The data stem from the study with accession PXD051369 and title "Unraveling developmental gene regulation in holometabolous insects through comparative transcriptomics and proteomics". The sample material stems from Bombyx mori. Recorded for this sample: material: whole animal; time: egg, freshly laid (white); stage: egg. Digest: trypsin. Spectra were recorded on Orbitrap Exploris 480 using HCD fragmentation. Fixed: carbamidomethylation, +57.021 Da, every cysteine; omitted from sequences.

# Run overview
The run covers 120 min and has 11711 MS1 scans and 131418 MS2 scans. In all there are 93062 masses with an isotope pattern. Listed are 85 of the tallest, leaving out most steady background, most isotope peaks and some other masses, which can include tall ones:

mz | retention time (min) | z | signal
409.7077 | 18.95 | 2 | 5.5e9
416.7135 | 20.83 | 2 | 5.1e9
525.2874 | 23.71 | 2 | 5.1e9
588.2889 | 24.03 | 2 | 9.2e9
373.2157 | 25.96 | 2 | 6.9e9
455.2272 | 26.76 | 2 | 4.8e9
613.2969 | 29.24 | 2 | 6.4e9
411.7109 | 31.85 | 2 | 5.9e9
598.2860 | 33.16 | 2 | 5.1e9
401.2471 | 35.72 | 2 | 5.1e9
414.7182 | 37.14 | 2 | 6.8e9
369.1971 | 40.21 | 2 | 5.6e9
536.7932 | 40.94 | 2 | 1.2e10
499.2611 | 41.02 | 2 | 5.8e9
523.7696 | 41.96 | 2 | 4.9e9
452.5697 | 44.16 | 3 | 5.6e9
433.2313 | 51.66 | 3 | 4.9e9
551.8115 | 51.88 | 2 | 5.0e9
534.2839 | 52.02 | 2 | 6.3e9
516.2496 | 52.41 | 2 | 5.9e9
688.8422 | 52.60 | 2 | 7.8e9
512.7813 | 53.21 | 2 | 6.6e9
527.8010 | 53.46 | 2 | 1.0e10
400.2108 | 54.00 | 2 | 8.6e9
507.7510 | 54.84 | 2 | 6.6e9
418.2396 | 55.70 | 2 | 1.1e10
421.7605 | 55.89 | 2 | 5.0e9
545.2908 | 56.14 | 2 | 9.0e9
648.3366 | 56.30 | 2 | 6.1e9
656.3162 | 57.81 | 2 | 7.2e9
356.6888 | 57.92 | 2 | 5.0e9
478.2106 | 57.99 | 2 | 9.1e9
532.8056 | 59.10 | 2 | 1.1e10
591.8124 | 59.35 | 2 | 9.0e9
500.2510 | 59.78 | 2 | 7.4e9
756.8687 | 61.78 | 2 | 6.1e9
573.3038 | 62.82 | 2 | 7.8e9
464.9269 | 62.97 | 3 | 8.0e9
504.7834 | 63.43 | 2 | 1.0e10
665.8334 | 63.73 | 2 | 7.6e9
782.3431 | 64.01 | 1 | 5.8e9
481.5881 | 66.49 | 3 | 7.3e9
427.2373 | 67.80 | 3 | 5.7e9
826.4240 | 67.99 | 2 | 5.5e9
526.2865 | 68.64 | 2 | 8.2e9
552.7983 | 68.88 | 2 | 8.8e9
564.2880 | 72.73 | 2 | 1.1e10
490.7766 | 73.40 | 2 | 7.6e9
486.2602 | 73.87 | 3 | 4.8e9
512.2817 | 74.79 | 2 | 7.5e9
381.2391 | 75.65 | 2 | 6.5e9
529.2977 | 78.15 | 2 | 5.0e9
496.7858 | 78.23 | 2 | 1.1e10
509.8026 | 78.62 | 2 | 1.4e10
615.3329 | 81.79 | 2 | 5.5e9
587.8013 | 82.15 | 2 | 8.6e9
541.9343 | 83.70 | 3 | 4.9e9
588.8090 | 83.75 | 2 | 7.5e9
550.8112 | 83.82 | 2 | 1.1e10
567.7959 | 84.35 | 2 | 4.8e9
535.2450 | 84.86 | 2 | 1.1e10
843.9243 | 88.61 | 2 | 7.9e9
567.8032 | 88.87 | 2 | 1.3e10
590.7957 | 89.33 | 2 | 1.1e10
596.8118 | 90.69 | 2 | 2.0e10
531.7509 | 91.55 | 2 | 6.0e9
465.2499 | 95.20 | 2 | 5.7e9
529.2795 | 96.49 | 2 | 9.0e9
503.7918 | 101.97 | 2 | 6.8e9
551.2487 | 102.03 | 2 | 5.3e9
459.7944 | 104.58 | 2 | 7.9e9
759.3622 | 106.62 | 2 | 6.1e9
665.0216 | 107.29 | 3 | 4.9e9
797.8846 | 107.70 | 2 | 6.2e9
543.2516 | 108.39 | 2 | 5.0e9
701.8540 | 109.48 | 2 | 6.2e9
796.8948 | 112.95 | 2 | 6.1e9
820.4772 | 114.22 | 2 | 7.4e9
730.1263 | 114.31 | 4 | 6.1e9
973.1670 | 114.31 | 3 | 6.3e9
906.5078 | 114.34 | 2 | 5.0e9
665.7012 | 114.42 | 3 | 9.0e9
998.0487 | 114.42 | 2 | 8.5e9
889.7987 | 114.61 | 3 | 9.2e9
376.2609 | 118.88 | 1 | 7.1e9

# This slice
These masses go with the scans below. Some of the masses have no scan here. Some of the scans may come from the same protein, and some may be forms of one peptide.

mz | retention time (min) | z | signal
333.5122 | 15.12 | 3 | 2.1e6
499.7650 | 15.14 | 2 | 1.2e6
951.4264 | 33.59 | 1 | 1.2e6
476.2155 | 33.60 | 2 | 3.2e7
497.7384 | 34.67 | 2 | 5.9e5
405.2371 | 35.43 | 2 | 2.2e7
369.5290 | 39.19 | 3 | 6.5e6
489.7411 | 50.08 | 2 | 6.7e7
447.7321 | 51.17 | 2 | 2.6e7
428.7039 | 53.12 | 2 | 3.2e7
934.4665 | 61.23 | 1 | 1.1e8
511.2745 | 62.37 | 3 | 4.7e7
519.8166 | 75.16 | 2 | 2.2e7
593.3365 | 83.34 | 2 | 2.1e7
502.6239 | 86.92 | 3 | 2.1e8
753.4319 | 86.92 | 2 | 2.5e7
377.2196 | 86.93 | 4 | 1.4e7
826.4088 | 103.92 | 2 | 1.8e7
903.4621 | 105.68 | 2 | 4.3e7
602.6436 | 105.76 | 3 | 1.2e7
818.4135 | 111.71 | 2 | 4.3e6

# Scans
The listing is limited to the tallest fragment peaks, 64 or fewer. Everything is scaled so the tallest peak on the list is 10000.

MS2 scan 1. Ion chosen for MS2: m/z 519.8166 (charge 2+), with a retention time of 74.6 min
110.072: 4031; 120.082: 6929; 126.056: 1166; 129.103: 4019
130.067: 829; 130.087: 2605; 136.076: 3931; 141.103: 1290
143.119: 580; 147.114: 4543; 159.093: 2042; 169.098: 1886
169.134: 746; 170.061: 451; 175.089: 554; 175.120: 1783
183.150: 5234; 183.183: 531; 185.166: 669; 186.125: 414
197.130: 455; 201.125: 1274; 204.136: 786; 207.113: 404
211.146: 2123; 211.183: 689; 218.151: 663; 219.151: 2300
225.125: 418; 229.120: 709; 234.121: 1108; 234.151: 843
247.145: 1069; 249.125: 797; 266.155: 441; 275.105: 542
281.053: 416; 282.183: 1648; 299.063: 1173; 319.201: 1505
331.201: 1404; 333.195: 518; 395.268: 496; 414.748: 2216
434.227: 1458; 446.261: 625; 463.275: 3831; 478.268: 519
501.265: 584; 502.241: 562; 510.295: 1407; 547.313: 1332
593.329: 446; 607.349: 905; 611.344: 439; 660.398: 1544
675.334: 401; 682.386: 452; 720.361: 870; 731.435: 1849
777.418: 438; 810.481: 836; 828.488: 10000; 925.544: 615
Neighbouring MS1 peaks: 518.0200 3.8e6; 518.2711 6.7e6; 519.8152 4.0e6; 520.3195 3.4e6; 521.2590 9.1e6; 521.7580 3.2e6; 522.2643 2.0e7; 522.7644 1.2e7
Peak labels: {"y1": 147.114, "y2": 218.151, "y3": 319.201, "y4": 434.227, "y5": 547.313, "y6": 660.398, "y7": 731.435, "y8": 828.488, "y8++": 414.748, "y9": 925.544, "y9++": 463.275, "b2": 211.146, "y1-H2O": 129.103, "y1-NH3": 130.087, "y2-NH3": 201.125, "y8-H2O": 810.481, "a2": 183.150, "PA-CO internal": 141.103, "PA internal": 169.098, "LD internal": 229.120, "PAL internal": 282.183, "PALL internal": 395.268, "PALLD internal": 510.295, "PPALLD internal": 607.349, "PALLDT internal": 611.344}
Sequence: LPPALLDTAK - 0.99
Protein: Estrogen sulfotransferase (733034, Q1HPJ5)

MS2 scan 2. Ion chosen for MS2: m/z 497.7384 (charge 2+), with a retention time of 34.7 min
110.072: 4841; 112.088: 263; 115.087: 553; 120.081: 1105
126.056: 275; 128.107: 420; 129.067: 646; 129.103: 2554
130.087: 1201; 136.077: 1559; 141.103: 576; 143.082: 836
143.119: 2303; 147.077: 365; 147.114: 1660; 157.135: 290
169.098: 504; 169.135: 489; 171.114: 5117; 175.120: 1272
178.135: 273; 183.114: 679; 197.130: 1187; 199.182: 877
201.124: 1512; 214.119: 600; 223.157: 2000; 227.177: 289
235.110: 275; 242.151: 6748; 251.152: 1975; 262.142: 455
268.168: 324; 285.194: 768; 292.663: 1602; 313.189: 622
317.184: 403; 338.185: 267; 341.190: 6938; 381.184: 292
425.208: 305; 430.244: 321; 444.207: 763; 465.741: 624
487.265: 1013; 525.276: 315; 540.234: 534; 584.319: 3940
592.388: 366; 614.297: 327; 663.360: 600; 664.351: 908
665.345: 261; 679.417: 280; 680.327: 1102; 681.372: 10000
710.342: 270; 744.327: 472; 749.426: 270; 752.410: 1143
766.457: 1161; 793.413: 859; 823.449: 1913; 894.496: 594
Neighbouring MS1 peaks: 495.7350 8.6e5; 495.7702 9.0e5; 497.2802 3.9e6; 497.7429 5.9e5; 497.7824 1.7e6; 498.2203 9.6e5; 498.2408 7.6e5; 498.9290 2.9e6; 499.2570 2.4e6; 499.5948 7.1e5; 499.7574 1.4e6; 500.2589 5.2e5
Peak labels: {"y1": 147.114, "y3": 381.184, "y6": 744.327, "b2": 251.152, "b3": 338.185, "b5": 614.297, "y1-H2O": 129.103, "y1-NH3": 130.087, "y3-CH4SO": 317.184, "y6-CH4SO": 680.327, "y7-CH4SO": 793.413, "a2": 223.157, "precursor-CH4SO++": 465.741, "immonium H": 110.072, "immonium F": 120.081}
Sequence: HLSFESM(ox)K - 0.99
Protein: Estrogen sulfotransferase (733034, Q1HPJ5)
Further peaks fit a co-eluting peptide: VAAAPPGPASR, charge 2, m/z 497.28; its peaks: b2 171.114, y1 175.120, b3 242.151, b4 313.189, y4 430.244, y5 487.265, y6 584.319, y7 681.372, y8 752.410, y9 823.449

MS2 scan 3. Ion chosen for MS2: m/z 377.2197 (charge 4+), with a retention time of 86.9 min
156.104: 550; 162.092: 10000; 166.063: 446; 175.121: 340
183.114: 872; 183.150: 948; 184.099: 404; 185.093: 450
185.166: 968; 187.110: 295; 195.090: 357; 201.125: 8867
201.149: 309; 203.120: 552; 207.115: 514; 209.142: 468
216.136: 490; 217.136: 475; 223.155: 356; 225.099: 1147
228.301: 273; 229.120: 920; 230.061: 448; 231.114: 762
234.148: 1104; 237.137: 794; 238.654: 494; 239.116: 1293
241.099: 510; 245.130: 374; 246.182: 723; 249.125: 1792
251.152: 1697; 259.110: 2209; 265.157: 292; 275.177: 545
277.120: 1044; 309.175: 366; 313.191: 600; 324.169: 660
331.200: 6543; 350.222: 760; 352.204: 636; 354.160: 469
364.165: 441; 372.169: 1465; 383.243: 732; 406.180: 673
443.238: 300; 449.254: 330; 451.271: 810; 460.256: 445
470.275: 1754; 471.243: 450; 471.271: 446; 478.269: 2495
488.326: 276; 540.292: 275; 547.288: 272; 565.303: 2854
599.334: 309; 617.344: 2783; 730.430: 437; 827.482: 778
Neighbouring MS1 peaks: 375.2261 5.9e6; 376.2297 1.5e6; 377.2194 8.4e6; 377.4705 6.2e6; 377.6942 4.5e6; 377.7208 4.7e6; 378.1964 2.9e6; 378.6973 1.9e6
Peak labels: {"y2": 246.182, "y3": 383.243, "y4": 470.275, "y5": 617.344, "y5++": 309.175, "y6": 730.430, "y7": 827.482, "b2": 229.120, "y5-H2O": 599.334, "a2": 201.125, "SHV internal": 324.169, "VLH internal": 350.222, "FSH-H2O internal": 354.160, "FSH internal": 372.169, "LHTP internal": 449.254, "VLHT internal": 451.271}
Sequence: DLVLHTPIFSHVK - 0.99
Protein: Estrogen sulfotransferase (733034, Q1HPJ5)

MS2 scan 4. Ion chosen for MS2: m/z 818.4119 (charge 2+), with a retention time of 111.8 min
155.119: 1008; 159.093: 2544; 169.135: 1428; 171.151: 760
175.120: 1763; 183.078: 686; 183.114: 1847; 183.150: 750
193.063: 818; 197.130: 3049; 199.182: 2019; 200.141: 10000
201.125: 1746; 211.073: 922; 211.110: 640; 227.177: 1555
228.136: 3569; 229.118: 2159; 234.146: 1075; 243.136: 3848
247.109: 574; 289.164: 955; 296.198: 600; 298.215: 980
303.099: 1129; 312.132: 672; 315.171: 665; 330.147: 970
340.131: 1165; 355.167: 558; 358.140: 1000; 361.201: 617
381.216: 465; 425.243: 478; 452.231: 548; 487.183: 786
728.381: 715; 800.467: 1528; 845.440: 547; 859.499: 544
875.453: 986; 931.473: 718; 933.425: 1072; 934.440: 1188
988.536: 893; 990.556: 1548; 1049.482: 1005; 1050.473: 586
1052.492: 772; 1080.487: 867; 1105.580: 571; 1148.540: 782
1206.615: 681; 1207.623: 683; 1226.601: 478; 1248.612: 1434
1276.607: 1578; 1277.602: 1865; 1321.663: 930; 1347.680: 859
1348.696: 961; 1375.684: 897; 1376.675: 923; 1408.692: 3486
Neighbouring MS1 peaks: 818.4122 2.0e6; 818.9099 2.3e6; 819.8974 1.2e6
Peak labels: {"y7": 859.499, "y8": 990.556, "y9": 1105.580, "y10": 1206.615, "y11": 1321.663, "y12": 1408.692, "b2": 228.136, "b3": 315.171, "b8": 933.425, "b9": 1080.487, "b11": 1276.607, "b12": 1375.684, "y2-H2O": 243.136, "b2-NH3": 211.110, "a2": 200.141, "a9": 1052.492, "a11": 1248.612, "a12": 1347.680, "PVV internal": 296.198, "PVVE internal": 425.243, "y10 isotope": 1207.623, "b11 isotope": 1277.602}
Sequence: NLSDTDMRFPVVEI - 0.99
Protein: Estrogen sulfotransferase (733034, Q1HPJ5)

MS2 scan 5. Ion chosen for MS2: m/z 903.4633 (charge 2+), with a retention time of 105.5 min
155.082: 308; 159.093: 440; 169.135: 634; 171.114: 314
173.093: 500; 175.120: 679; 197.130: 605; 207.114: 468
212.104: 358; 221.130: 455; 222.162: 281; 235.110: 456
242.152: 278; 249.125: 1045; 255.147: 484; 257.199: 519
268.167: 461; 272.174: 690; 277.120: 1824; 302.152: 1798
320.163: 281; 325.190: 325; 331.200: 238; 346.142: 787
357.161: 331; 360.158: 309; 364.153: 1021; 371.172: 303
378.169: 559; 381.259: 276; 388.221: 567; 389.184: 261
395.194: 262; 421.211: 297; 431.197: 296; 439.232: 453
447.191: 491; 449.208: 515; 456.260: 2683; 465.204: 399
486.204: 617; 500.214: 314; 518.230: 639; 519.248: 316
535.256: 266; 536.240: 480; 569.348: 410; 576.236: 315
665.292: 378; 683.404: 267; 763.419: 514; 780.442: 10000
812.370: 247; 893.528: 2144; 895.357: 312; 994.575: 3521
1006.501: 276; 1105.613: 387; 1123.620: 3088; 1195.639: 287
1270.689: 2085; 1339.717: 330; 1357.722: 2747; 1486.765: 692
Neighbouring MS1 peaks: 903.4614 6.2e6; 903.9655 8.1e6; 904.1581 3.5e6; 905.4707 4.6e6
Peak labels: {"y1": 175.120, "y2": 272.174, "y4": 456.260, "y5": 569.348, "y7": 780.442, "y8": 893.528, "y9": 994.575, "y10": 1123.620, "y11": 1270.689, "y12": 1357.722, "y13": 1486.765, "b2": 173.093, "b3": 320.163, "b4": 449.208, "b5": 536.240, "y2-NH3": 255.147, "y4-NH3": 439.232, "y7-NH3": 763.419, "y10-H2O": 1105.613, "y12-H2O": 1339.717, "b2-H2O": 155.082, "b3-H2O": 302.152, "b4-H2O": 431.197, "b5-H2O": 518.230, "b6-H2O": 665.292, "a4": 421.211, "SF-CO internal": 207.114, "PN internal": 212.104, "TF-CO internal": 221.130, "SF internal": 235.110, "TF internal": 249.125, "FE internal": 277.120, "LPN internal": 325.190, "FES-H2O internal": 346.142, "TFE-H2O internal": 360.158, "FES internal": 364.153, "TFE internal": 378.169, "TFES internal": 465.204}
Sequence: ATFESFETLPNLPSPR - 0.99
Protein: Estrogen sulfotransferase (733034, Q1HPJ5)

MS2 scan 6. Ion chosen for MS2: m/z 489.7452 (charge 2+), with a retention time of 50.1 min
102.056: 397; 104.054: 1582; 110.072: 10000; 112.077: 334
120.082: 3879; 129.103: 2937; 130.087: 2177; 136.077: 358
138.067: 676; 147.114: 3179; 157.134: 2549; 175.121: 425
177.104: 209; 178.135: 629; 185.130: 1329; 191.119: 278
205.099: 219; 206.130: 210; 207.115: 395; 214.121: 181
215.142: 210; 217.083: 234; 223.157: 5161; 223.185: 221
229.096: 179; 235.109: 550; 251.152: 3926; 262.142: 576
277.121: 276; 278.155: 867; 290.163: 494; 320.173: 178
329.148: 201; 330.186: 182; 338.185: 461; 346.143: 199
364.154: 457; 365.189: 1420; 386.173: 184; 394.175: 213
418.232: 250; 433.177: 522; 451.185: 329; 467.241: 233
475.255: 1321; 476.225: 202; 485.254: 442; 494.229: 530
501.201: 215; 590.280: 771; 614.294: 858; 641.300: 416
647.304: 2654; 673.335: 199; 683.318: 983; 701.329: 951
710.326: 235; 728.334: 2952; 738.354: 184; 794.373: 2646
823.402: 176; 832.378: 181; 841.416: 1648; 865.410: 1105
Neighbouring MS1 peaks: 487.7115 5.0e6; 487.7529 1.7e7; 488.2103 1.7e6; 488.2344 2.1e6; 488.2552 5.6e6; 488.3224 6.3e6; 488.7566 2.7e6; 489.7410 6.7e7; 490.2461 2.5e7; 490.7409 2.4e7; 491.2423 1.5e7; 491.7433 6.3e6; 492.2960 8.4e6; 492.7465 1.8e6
Compared with scan 2, this peptide measures about 15.99 Da lighter. Recurring here: scan 2's b2, b3, b5 and y1. Shifted by that mass: that scan's y3 to 365.189, y6 to 728.334.
Peak labels: {"y1": 147.114, "y2": 278.155, "y3": 365.189, "y4": 494.229, "y5": 641.300, "y6": 728.334, "y7": 841.416, "b2": 251.152, "b3": 338.185, "b4": 485.254, "b5": 614.294, "b6": 701.329, "b7": 832.378, "y1-H2O": 129.103, "y1-NH3": 130.087, "y4-H2O": 476.225, "y6-H2O": 710.326, "y7-H2O": 823.402, "b3-H2O": 320.173, "b4-H2O": 467.241, "b6-H2O": 683.318, "a2": 223.157, "a6": 673.335, "SF-CO internal": 207.115, "ES internal": 217.083, "SF internal": 235.109, "FE internal": 277.121, "SFE-H2O internal": 346.143, "SFE internal": 364.154, "SFES internal": 451.185, "immonium E": 102.056, "immonium M": 104.054, "immonium H": 110.072, "immonium F": 120.082}
Sequence: HLSFESMK - 0.90
Protein: Estrogen sulfotransferase (733034, Q1HPJ5)

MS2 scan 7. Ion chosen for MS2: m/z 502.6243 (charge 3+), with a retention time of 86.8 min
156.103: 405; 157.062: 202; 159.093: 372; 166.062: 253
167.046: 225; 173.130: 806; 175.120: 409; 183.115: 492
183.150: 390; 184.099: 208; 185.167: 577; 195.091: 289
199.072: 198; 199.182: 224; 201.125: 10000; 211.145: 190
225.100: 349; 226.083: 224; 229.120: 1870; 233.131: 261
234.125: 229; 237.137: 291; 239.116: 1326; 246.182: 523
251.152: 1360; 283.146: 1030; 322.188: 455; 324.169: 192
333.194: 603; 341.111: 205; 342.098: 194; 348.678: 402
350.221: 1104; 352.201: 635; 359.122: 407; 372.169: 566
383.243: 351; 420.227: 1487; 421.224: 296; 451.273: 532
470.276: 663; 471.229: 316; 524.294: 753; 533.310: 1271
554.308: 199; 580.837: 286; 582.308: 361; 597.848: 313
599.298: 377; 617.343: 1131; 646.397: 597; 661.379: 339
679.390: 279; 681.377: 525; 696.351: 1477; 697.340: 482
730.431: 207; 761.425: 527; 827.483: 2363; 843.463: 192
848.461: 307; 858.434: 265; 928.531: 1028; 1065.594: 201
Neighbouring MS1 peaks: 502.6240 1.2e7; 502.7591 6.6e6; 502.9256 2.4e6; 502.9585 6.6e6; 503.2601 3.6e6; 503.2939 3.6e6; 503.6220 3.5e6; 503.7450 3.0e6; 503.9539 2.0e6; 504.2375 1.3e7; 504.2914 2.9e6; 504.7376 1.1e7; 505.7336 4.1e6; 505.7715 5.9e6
Same neutral mass as scan 3, in a different charge state and at about the same time. Recurring here: that scan's b2, y2, y3, y4, y5, y6 and y7.
Peak labels: {"y2": 246.182, "y3": 383.243, "y4": 470.276, "y5": 617.343, "y6": 730.431, "y7": 827.483, "y8": 928.531, "y9": 1065.594, "b2": 229.120, "y9-H2O++": 524.294, "y10-H2O++": 580.837, "a2": 201.125, "PI-CO internal": 183.150, "PI internal": 211.145, "SH internal": 225.100, "HV internal": 237.137, "HT internal": 239.116, "LH internal": 251.152, "SHV internal": 324.169, "VLH internal": 350.221, "LHT internal": 352.201, "FSH internal": 372.169, "VLHT internal": 451.273, "PIFSH internal": 582.308, "PIFSHV internal": 681.377}
Sequence: DLVLHTPIFSHVK - 0.99
Protein: Estrogen sulfotransferase (733034, Q1HPJ5)

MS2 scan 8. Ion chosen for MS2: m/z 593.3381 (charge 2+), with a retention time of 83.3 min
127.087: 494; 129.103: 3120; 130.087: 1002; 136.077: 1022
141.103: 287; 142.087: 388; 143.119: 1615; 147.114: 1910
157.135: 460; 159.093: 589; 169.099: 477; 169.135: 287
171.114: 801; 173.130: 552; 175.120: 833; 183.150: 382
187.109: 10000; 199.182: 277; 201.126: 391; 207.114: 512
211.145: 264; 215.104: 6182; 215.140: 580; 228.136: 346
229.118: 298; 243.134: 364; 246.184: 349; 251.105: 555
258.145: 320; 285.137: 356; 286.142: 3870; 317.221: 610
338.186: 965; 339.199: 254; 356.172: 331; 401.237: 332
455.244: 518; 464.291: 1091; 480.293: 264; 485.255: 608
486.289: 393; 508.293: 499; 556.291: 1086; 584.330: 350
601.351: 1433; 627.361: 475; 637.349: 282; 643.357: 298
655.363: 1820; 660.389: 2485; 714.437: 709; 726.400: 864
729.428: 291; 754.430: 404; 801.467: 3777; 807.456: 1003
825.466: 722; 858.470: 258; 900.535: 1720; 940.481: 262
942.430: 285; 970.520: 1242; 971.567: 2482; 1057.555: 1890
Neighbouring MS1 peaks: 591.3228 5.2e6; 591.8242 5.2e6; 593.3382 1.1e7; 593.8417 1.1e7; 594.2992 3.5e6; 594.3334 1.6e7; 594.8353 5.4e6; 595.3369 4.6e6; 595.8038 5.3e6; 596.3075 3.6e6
Peak labels: {"y1": 147.114, "y2": 246.184, "y3": 317.221, "y4": 464.291, "y5": 601.351, "y6": 714.437, "y7": 801.467, "y7++": 401.237, "y8": 900.535, "y9": 971.567, "y9++": 486.289, "b2": 215.104, "b3": 286.142, "y1-H2O": 129.103, "y1-NH3": 130.087, "a2": 187.109, "a3": 258.145, "precursor-H2O++": 584.330, "VA-CO internal": 143.119, "VA internal": 171.114, "SL-CO internal": 173.130, "SL internal": 201.126, "HF internal": 285.137, "SLH internal": 338.186, "HFA internal": 356.172, "HFAV internal": 455.244, "SLHF internal": 485.255}
Sequence: DVAVSLHFAVK - 0.99
Protein: Estrogen sulfotransferase (733034, Q1HPJ5)

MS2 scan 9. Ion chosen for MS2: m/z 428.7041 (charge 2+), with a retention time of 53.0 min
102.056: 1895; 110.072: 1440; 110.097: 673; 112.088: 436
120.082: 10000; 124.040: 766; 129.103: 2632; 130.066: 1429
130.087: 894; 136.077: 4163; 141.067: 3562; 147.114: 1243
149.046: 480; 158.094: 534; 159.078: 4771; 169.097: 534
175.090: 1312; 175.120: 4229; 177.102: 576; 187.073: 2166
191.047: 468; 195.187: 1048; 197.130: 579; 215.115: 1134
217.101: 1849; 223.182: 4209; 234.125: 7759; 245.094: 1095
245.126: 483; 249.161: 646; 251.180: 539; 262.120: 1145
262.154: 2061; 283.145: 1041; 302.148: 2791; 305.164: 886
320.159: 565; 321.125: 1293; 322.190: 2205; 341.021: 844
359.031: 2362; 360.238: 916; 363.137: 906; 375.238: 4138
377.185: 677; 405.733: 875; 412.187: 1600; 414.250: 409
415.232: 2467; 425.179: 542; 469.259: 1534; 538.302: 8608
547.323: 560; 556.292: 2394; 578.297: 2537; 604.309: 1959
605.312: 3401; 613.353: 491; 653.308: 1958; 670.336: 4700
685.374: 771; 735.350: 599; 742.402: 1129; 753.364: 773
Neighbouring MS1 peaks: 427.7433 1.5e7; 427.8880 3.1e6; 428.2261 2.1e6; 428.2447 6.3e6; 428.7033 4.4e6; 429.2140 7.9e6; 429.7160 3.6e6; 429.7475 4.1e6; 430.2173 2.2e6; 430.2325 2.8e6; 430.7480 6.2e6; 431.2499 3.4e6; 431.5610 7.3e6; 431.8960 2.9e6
Peak labels: {"y1": 175.120, "y2": 322.190, "y3": 469.259, "y4": 556.292, "y5": 670.336, "b2": 187.073, "y1-NH3": 158.094, "y2-NH3": 305.164, "y5-NH3": 653.308, "a2": 159.078, "immonium E": 102.056, "immonium R-NH3": 112.088, "immonium F": 120.082}
Sequence: GENSFFR - 0.99
Protein: Estrogen sulfotransferase (733034, Q1HPJ5)

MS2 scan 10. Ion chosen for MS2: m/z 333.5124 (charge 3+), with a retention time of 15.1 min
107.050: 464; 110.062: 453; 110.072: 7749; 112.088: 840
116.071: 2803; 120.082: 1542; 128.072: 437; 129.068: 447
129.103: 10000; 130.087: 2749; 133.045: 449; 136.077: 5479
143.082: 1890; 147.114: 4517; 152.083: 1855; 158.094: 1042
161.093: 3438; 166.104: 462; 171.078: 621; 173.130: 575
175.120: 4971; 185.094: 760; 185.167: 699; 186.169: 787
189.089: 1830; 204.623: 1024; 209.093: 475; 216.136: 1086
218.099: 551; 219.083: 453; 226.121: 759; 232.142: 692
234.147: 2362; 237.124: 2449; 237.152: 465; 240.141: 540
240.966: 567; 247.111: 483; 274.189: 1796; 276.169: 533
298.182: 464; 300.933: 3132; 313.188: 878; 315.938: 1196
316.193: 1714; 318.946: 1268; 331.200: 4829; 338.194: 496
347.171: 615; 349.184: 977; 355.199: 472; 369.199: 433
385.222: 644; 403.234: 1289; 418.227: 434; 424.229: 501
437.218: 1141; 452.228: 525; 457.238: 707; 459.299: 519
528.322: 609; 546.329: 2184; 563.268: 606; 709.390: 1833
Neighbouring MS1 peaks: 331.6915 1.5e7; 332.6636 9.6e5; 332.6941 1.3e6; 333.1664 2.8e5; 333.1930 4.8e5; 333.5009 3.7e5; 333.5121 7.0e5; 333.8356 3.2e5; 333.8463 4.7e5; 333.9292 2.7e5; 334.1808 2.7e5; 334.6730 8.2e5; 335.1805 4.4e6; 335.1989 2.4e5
Peak labels: {"y1": 147.114, "y2": 234.147, "y3": 331.200, "y3++": 166.104, "y4": 459.299, "y5": 546.329, "y6": 709.390, "y6++": 355.199, "b2": 189.089, "y1-H2O": 129.103, "y1-NH3": 130.087, "y2-H2O": 216.136, "y3-H2O": 313.188, "y5-H2O": 528.322, "b2-H2O": 171.078, "a2": 161.093, "immonium Y": 136.077}
Sequence: TSTYSKPSK - 0.99
Protein: Estrogen sulfotransferase (733034, Q1HPJ5)

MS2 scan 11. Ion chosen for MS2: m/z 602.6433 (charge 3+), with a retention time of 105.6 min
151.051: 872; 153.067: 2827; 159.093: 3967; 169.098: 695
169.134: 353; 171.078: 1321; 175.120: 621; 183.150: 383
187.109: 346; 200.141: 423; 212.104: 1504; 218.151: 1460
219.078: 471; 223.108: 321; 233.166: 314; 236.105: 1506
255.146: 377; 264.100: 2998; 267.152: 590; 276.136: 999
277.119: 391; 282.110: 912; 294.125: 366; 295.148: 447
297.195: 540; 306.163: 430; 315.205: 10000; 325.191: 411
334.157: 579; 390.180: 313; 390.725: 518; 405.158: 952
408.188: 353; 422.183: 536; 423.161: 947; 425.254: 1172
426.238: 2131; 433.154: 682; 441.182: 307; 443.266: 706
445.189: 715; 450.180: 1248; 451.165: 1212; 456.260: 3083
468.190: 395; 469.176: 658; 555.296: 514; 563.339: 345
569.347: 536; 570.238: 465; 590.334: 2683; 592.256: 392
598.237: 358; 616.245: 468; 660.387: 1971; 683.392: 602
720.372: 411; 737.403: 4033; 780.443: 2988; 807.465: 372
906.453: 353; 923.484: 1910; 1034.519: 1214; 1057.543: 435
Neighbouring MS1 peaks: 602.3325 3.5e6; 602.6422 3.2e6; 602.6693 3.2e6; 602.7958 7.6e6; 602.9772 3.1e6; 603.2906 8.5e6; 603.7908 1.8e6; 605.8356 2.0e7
The same neutral mass as scan 5, in a different charge state and at about the same time. The peaks in common include scan 5's y1, y4, y5 and y7.
Peak labels: {"y1": 175.120, "y4": 456.260, "y5": 569.347, "y6": 683.392, "y7": 780.443, "y7++": 390.725, "y2-NH3": 255.146}
Sequence: ATFESFETLPNLPSPR - 0.90
Protein: Estrogen sulfotransferase (733034, Q1HPJ5)

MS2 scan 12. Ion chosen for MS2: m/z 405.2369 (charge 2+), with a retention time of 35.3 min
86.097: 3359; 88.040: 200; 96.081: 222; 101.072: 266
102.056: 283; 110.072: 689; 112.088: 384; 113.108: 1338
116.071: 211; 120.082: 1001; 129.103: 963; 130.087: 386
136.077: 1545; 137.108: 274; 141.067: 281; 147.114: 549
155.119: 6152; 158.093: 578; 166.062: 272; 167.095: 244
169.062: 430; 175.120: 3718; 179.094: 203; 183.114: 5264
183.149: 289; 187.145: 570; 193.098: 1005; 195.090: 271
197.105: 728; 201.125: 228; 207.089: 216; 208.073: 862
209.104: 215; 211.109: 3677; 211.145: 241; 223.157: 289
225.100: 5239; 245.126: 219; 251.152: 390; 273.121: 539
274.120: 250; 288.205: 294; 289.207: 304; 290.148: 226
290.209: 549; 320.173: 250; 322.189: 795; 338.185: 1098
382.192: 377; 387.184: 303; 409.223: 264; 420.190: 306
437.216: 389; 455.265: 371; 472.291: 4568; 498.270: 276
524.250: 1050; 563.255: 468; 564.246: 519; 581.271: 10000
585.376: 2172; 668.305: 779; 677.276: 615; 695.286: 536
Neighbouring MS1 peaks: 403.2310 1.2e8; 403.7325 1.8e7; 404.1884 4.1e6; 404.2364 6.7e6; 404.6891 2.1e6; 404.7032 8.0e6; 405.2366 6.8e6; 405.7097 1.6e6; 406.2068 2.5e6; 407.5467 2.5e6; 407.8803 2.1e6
Peak labels: no ion series assigned
Sequence: no reliable match

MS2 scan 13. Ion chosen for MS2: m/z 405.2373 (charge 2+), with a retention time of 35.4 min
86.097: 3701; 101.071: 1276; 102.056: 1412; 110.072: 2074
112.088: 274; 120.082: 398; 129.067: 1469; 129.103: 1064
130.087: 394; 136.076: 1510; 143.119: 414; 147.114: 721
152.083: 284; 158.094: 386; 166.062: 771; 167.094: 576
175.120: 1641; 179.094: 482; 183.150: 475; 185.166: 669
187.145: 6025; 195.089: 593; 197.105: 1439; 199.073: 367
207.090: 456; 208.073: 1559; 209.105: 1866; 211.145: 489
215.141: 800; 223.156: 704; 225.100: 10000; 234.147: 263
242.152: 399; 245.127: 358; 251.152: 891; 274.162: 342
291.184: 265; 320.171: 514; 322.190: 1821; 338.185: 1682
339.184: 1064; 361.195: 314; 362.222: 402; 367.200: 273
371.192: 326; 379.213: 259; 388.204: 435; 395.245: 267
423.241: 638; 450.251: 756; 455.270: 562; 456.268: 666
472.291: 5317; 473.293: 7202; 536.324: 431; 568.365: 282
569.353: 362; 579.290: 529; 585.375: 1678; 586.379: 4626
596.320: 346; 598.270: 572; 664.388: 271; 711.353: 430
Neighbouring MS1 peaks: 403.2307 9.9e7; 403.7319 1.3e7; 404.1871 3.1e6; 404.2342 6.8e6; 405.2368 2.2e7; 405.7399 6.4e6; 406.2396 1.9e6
Peak labels: no ion series assigned
Sequence: no reliable match

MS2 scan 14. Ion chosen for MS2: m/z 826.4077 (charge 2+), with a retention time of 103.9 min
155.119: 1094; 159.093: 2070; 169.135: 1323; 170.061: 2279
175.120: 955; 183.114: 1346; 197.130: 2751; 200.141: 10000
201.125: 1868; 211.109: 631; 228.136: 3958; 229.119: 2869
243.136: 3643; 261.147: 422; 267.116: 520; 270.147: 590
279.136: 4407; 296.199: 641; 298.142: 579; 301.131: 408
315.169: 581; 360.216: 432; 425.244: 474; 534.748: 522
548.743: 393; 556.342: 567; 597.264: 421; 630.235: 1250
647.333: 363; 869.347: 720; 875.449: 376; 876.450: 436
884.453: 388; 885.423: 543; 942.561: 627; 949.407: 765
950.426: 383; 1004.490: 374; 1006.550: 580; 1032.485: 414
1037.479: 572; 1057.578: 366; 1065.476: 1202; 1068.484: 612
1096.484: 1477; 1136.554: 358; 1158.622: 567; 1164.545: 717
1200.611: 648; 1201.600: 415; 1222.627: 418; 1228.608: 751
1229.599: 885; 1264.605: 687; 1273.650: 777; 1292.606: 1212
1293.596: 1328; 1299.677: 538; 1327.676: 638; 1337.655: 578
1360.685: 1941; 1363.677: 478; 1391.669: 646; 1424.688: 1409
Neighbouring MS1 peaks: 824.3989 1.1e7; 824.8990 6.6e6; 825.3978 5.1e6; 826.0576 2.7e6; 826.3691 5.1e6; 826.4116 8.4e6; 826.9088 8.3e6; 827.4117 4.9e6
Peak labels: no ion series assigned
Sequence: unassigned

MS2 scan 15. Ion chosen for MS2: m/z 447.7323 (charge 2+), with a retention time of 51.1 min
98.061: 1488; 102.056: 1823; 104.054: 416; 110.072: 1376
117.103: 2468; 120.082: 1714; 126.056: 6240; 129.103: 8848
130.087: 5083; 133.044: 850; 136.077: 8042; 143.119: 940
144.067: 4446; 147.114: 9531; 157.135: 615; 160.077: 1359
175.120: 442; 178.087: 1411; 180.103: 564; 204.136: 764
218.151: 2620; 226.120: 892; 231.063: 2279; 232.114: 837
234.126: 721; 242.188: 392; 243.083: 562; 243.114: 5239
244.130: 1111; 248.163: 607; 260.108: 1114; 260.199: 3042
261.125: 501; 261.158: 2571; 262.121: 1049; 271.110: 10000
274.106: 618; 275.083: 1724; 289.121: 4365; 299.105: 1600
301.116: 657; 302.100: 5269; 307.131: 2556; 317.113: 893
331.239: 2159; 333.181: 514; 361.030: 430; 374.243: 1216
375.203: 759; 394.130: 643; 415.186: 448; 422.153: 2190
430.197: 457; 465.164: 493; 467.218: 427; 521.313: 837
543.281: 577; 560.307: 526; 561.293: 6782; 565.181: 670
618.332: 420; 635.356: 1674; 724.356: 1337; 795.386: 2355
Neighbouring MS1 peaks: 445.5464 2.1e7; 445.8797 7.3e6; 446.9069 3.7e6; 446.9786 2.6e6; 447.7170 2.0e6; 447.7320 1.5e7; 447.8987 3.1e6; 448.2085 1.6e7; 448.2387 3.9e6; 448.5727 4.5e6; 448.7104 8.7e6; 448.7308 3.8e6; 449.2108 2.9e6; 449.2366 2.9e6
Peak labels: {"y1": 147.114, "y2": 261.158, "y3": 374.243, "y4": 521.313, "y5": 635.356, "y6": 795.386, "b2": 260.108, "y1-H2O": 129.103, "y1-NH3": 130.087, "y2-NH3": 244.130, "y5-NH3": 618.332, "a2": 232.114, "NFL internal": 375.203, "CNF internal": 422.153, "immonium F": 120.082, "immonium C(cam)": 133.044}
Sequence: VCNFLNK - 0.99
Protein: Estrogen sulfotransferase (733034, Q1HPJ5)

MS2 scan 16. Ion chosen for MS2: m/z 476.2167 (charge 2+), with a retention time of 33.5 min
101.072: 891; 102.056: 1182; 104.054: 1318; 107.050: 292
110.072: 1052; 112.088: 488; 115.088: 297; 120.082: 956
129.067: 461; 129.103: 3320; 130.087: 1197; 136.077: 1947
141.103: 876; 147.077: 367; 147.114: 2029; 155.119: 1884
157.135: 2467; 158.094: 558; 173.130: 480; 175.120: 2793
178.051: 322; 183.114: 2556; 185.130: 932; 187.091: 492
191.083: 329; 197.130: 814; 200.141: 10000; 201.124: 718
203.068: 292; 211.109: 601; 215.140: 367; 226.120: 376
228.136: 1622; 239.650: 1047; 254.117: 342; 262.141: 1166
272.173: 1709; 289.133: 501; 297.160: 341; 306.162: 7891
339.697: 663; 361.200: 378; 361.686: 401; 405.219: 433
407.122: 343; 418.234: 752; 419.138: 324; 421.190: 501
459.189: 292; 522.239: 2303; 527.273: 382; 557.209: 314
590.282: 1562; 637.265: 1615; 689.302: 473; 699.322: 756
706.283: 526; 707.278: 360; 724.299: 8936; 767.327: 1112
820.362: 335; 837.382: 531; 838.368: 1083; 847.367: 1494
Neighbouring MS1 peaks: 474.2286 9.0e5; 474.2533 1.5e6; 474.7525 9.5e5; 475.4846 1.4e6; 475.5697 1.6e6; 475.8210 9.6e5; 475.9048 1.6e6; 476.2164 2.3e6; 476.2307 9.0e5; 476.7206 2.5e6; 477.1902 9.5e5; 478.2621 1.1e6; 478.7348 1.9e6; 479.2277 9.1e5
Compared with scan 4, the neutral mass is about 684.39 Da lighter. Recurring here: scan 4's b2. Shifted by that mass: scan 4's y8 to 306.162 (y2 here), y9 to 421.190 (y3 here), y11 to 637.265 (y5 here), y12 to 724.299 (y6 here).
Peak labels: {"y1": 175.120, "y2": 306.162, "y3": 421.190, "y4": 522.239, "y5": 637.265, "y6": 724.299, "y7": 837.382, "b2": 228.136, "y1-NH3": 158.094, "y2-NH3": 289.133, "y6-H2O": 706.283, "y6-NH3": 707.278, "y7-NH3": 820.362, "b2-NH3": 211.109, "b3-H2O": 297.160, "a2": 200.141, "LS-CO internal": 173.130, "LS-H2O internal": 183.114, "LS internal": 201.124, "SD internal": 203.068, "immonium M": 104.054, "immonium R-NH3": 112.088}
Sequence: NLSDTDMR - 0.99
Protein: Estrogen sulfotransferase (733034, Q1HPJ5)

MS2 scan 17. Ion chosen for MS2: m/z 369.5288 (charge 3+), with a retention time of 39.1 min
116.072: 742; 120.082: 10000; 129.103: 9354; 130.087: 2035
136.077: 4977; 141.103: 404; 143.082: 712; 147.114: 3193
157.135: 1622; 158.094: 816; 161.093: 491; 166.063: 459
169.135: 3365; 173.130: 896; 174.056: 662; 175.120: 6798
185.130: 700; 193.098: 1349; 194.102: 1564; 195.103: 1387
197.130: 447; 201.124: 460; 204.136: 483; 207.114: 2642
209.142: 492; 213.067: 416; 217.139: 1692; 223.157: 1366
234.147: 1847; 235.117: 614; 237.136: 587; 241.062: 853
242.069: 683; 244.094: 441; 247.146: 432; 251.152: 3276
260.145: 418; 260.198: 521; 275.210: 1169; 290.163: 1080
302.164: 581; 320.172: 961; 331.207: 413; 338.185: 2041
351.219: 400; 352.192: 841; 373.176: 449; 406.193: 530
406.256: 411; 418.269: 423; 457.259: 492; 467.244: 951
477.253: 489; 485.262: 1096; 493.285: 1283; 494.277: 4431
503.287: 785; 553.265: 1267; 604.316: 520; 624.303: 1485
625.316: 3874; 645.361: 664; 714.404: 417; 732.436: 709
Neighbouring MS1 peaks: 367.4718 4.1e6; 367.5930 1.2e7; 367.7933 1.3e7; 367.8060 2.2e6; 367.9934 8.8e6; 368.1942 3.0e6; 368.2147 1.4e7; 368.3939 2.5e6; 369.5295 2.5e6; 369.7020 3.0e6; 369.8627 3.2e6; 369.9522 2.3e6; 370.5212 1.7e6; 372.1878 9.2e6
Against scan 6, the neutral mass is about 128.09 Da heavier. The peaks in common include that scan's b2, b3 and y1. Moved by the same mass: scan 6's y3 to 493.285 (y4 here).
Peak labels: {"y1": 147.114, "y2": 275.210, "y4": 493.285, "y4++": 247.146, "y8++": 485.262, "b2": 251.152, "b3": 338.185, "y1-H2O": 129.103, "y1-NH3": 130.087, "y5-H2O": 604.316, "b3-H2O": 320.172, "b4-H2O": 467.244, "a2": 223.157, "immonium F": 120.082}
Sequence: HLSFESMKK - 0.99
Protein: Estrogen sulfotransferase (733034, Q1HPJ5)

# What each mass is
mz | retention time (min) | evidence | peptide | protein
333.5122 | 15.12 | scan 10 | TSTYSKPSK | Estrogen sulfotransferase (Q1HPJ5)
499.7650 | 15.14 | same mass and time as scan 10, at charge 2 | TSTYSKPSK | Estrogen sulfotransferase (Q1HPJ5)
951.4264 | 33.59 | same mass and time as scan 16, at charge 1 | NLSDTDMR | Estrogen sulfotransferase (Q1HPJ5)
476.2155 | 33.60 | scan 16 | NLSDTDMR | Estrogen sulfotransferase (Q1HPJ5)
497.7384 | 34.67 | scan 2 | HLSFESM(ox)K | Estrogen sulfotransferase (Q1HPJ5)
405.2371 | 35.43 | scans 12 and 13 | unknown | -
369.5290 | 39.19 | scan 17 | HLSFESMKK | Estrogen sulfotransferase (Q1HPJ5)
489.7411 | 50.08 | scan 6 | HLSFESMK | Estrogen sulfotransferase (Q1HPJ5)
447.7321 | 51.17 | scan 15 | VCNFLNK | Estrogen sulfotransferase (Q1HPJ5)
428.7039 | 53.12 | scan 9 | GENSFFR | Estrogen sulfotransferase (Q1HPJ5)
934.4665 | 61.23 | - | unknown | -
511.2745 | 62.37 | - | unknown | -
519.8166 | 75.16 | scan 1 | LPPALLDTAK | Estrogen sulfotransferase (Q1HPJ5)
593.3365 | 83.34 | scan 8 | DVAVSLHFAVK | Estrogen sulfotransferase (Q1HPJ5)
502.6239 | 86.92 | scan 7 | DLVLHTPIFSHVK | Estrogen sulfotransferase (Q1HPJ5)
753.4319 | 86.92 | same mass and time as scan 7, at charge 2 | DLVLHTPIFSHVK | Estrogen sulfotransferase (Q1HPJ5)
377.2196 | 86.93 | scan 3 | DLVLHTPIFSHVK | Estrogen sulfotransferase (Q1HPJ5)
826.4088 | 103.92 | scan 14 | unknown | -
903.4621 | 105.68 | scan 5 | ATFESFETLPNLPSPR | Estrogen sulfotransferase (Q1HPJ5)
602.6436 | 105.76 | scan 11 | ATFESFETLPNLPSPR | Estrogen sulfotransferase (Q1HPJ5)
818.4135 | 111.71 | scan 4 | NLSDTDMRFPVVEI | Estrogen sulfotransferase (Q1HPJ5)

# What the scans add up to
- Scans 1, 2, 3, 4, 5, 6, 7, 8, 9, 10, 11, 15, 16 and 17: 11 peptides of Estrogen sulfotransferase (733034, Q1HPJ5). These scans cover residues 126-141, 152-161, 171-181, 202-214, 244-250, 263-287 and 313-326 of its 326 residues.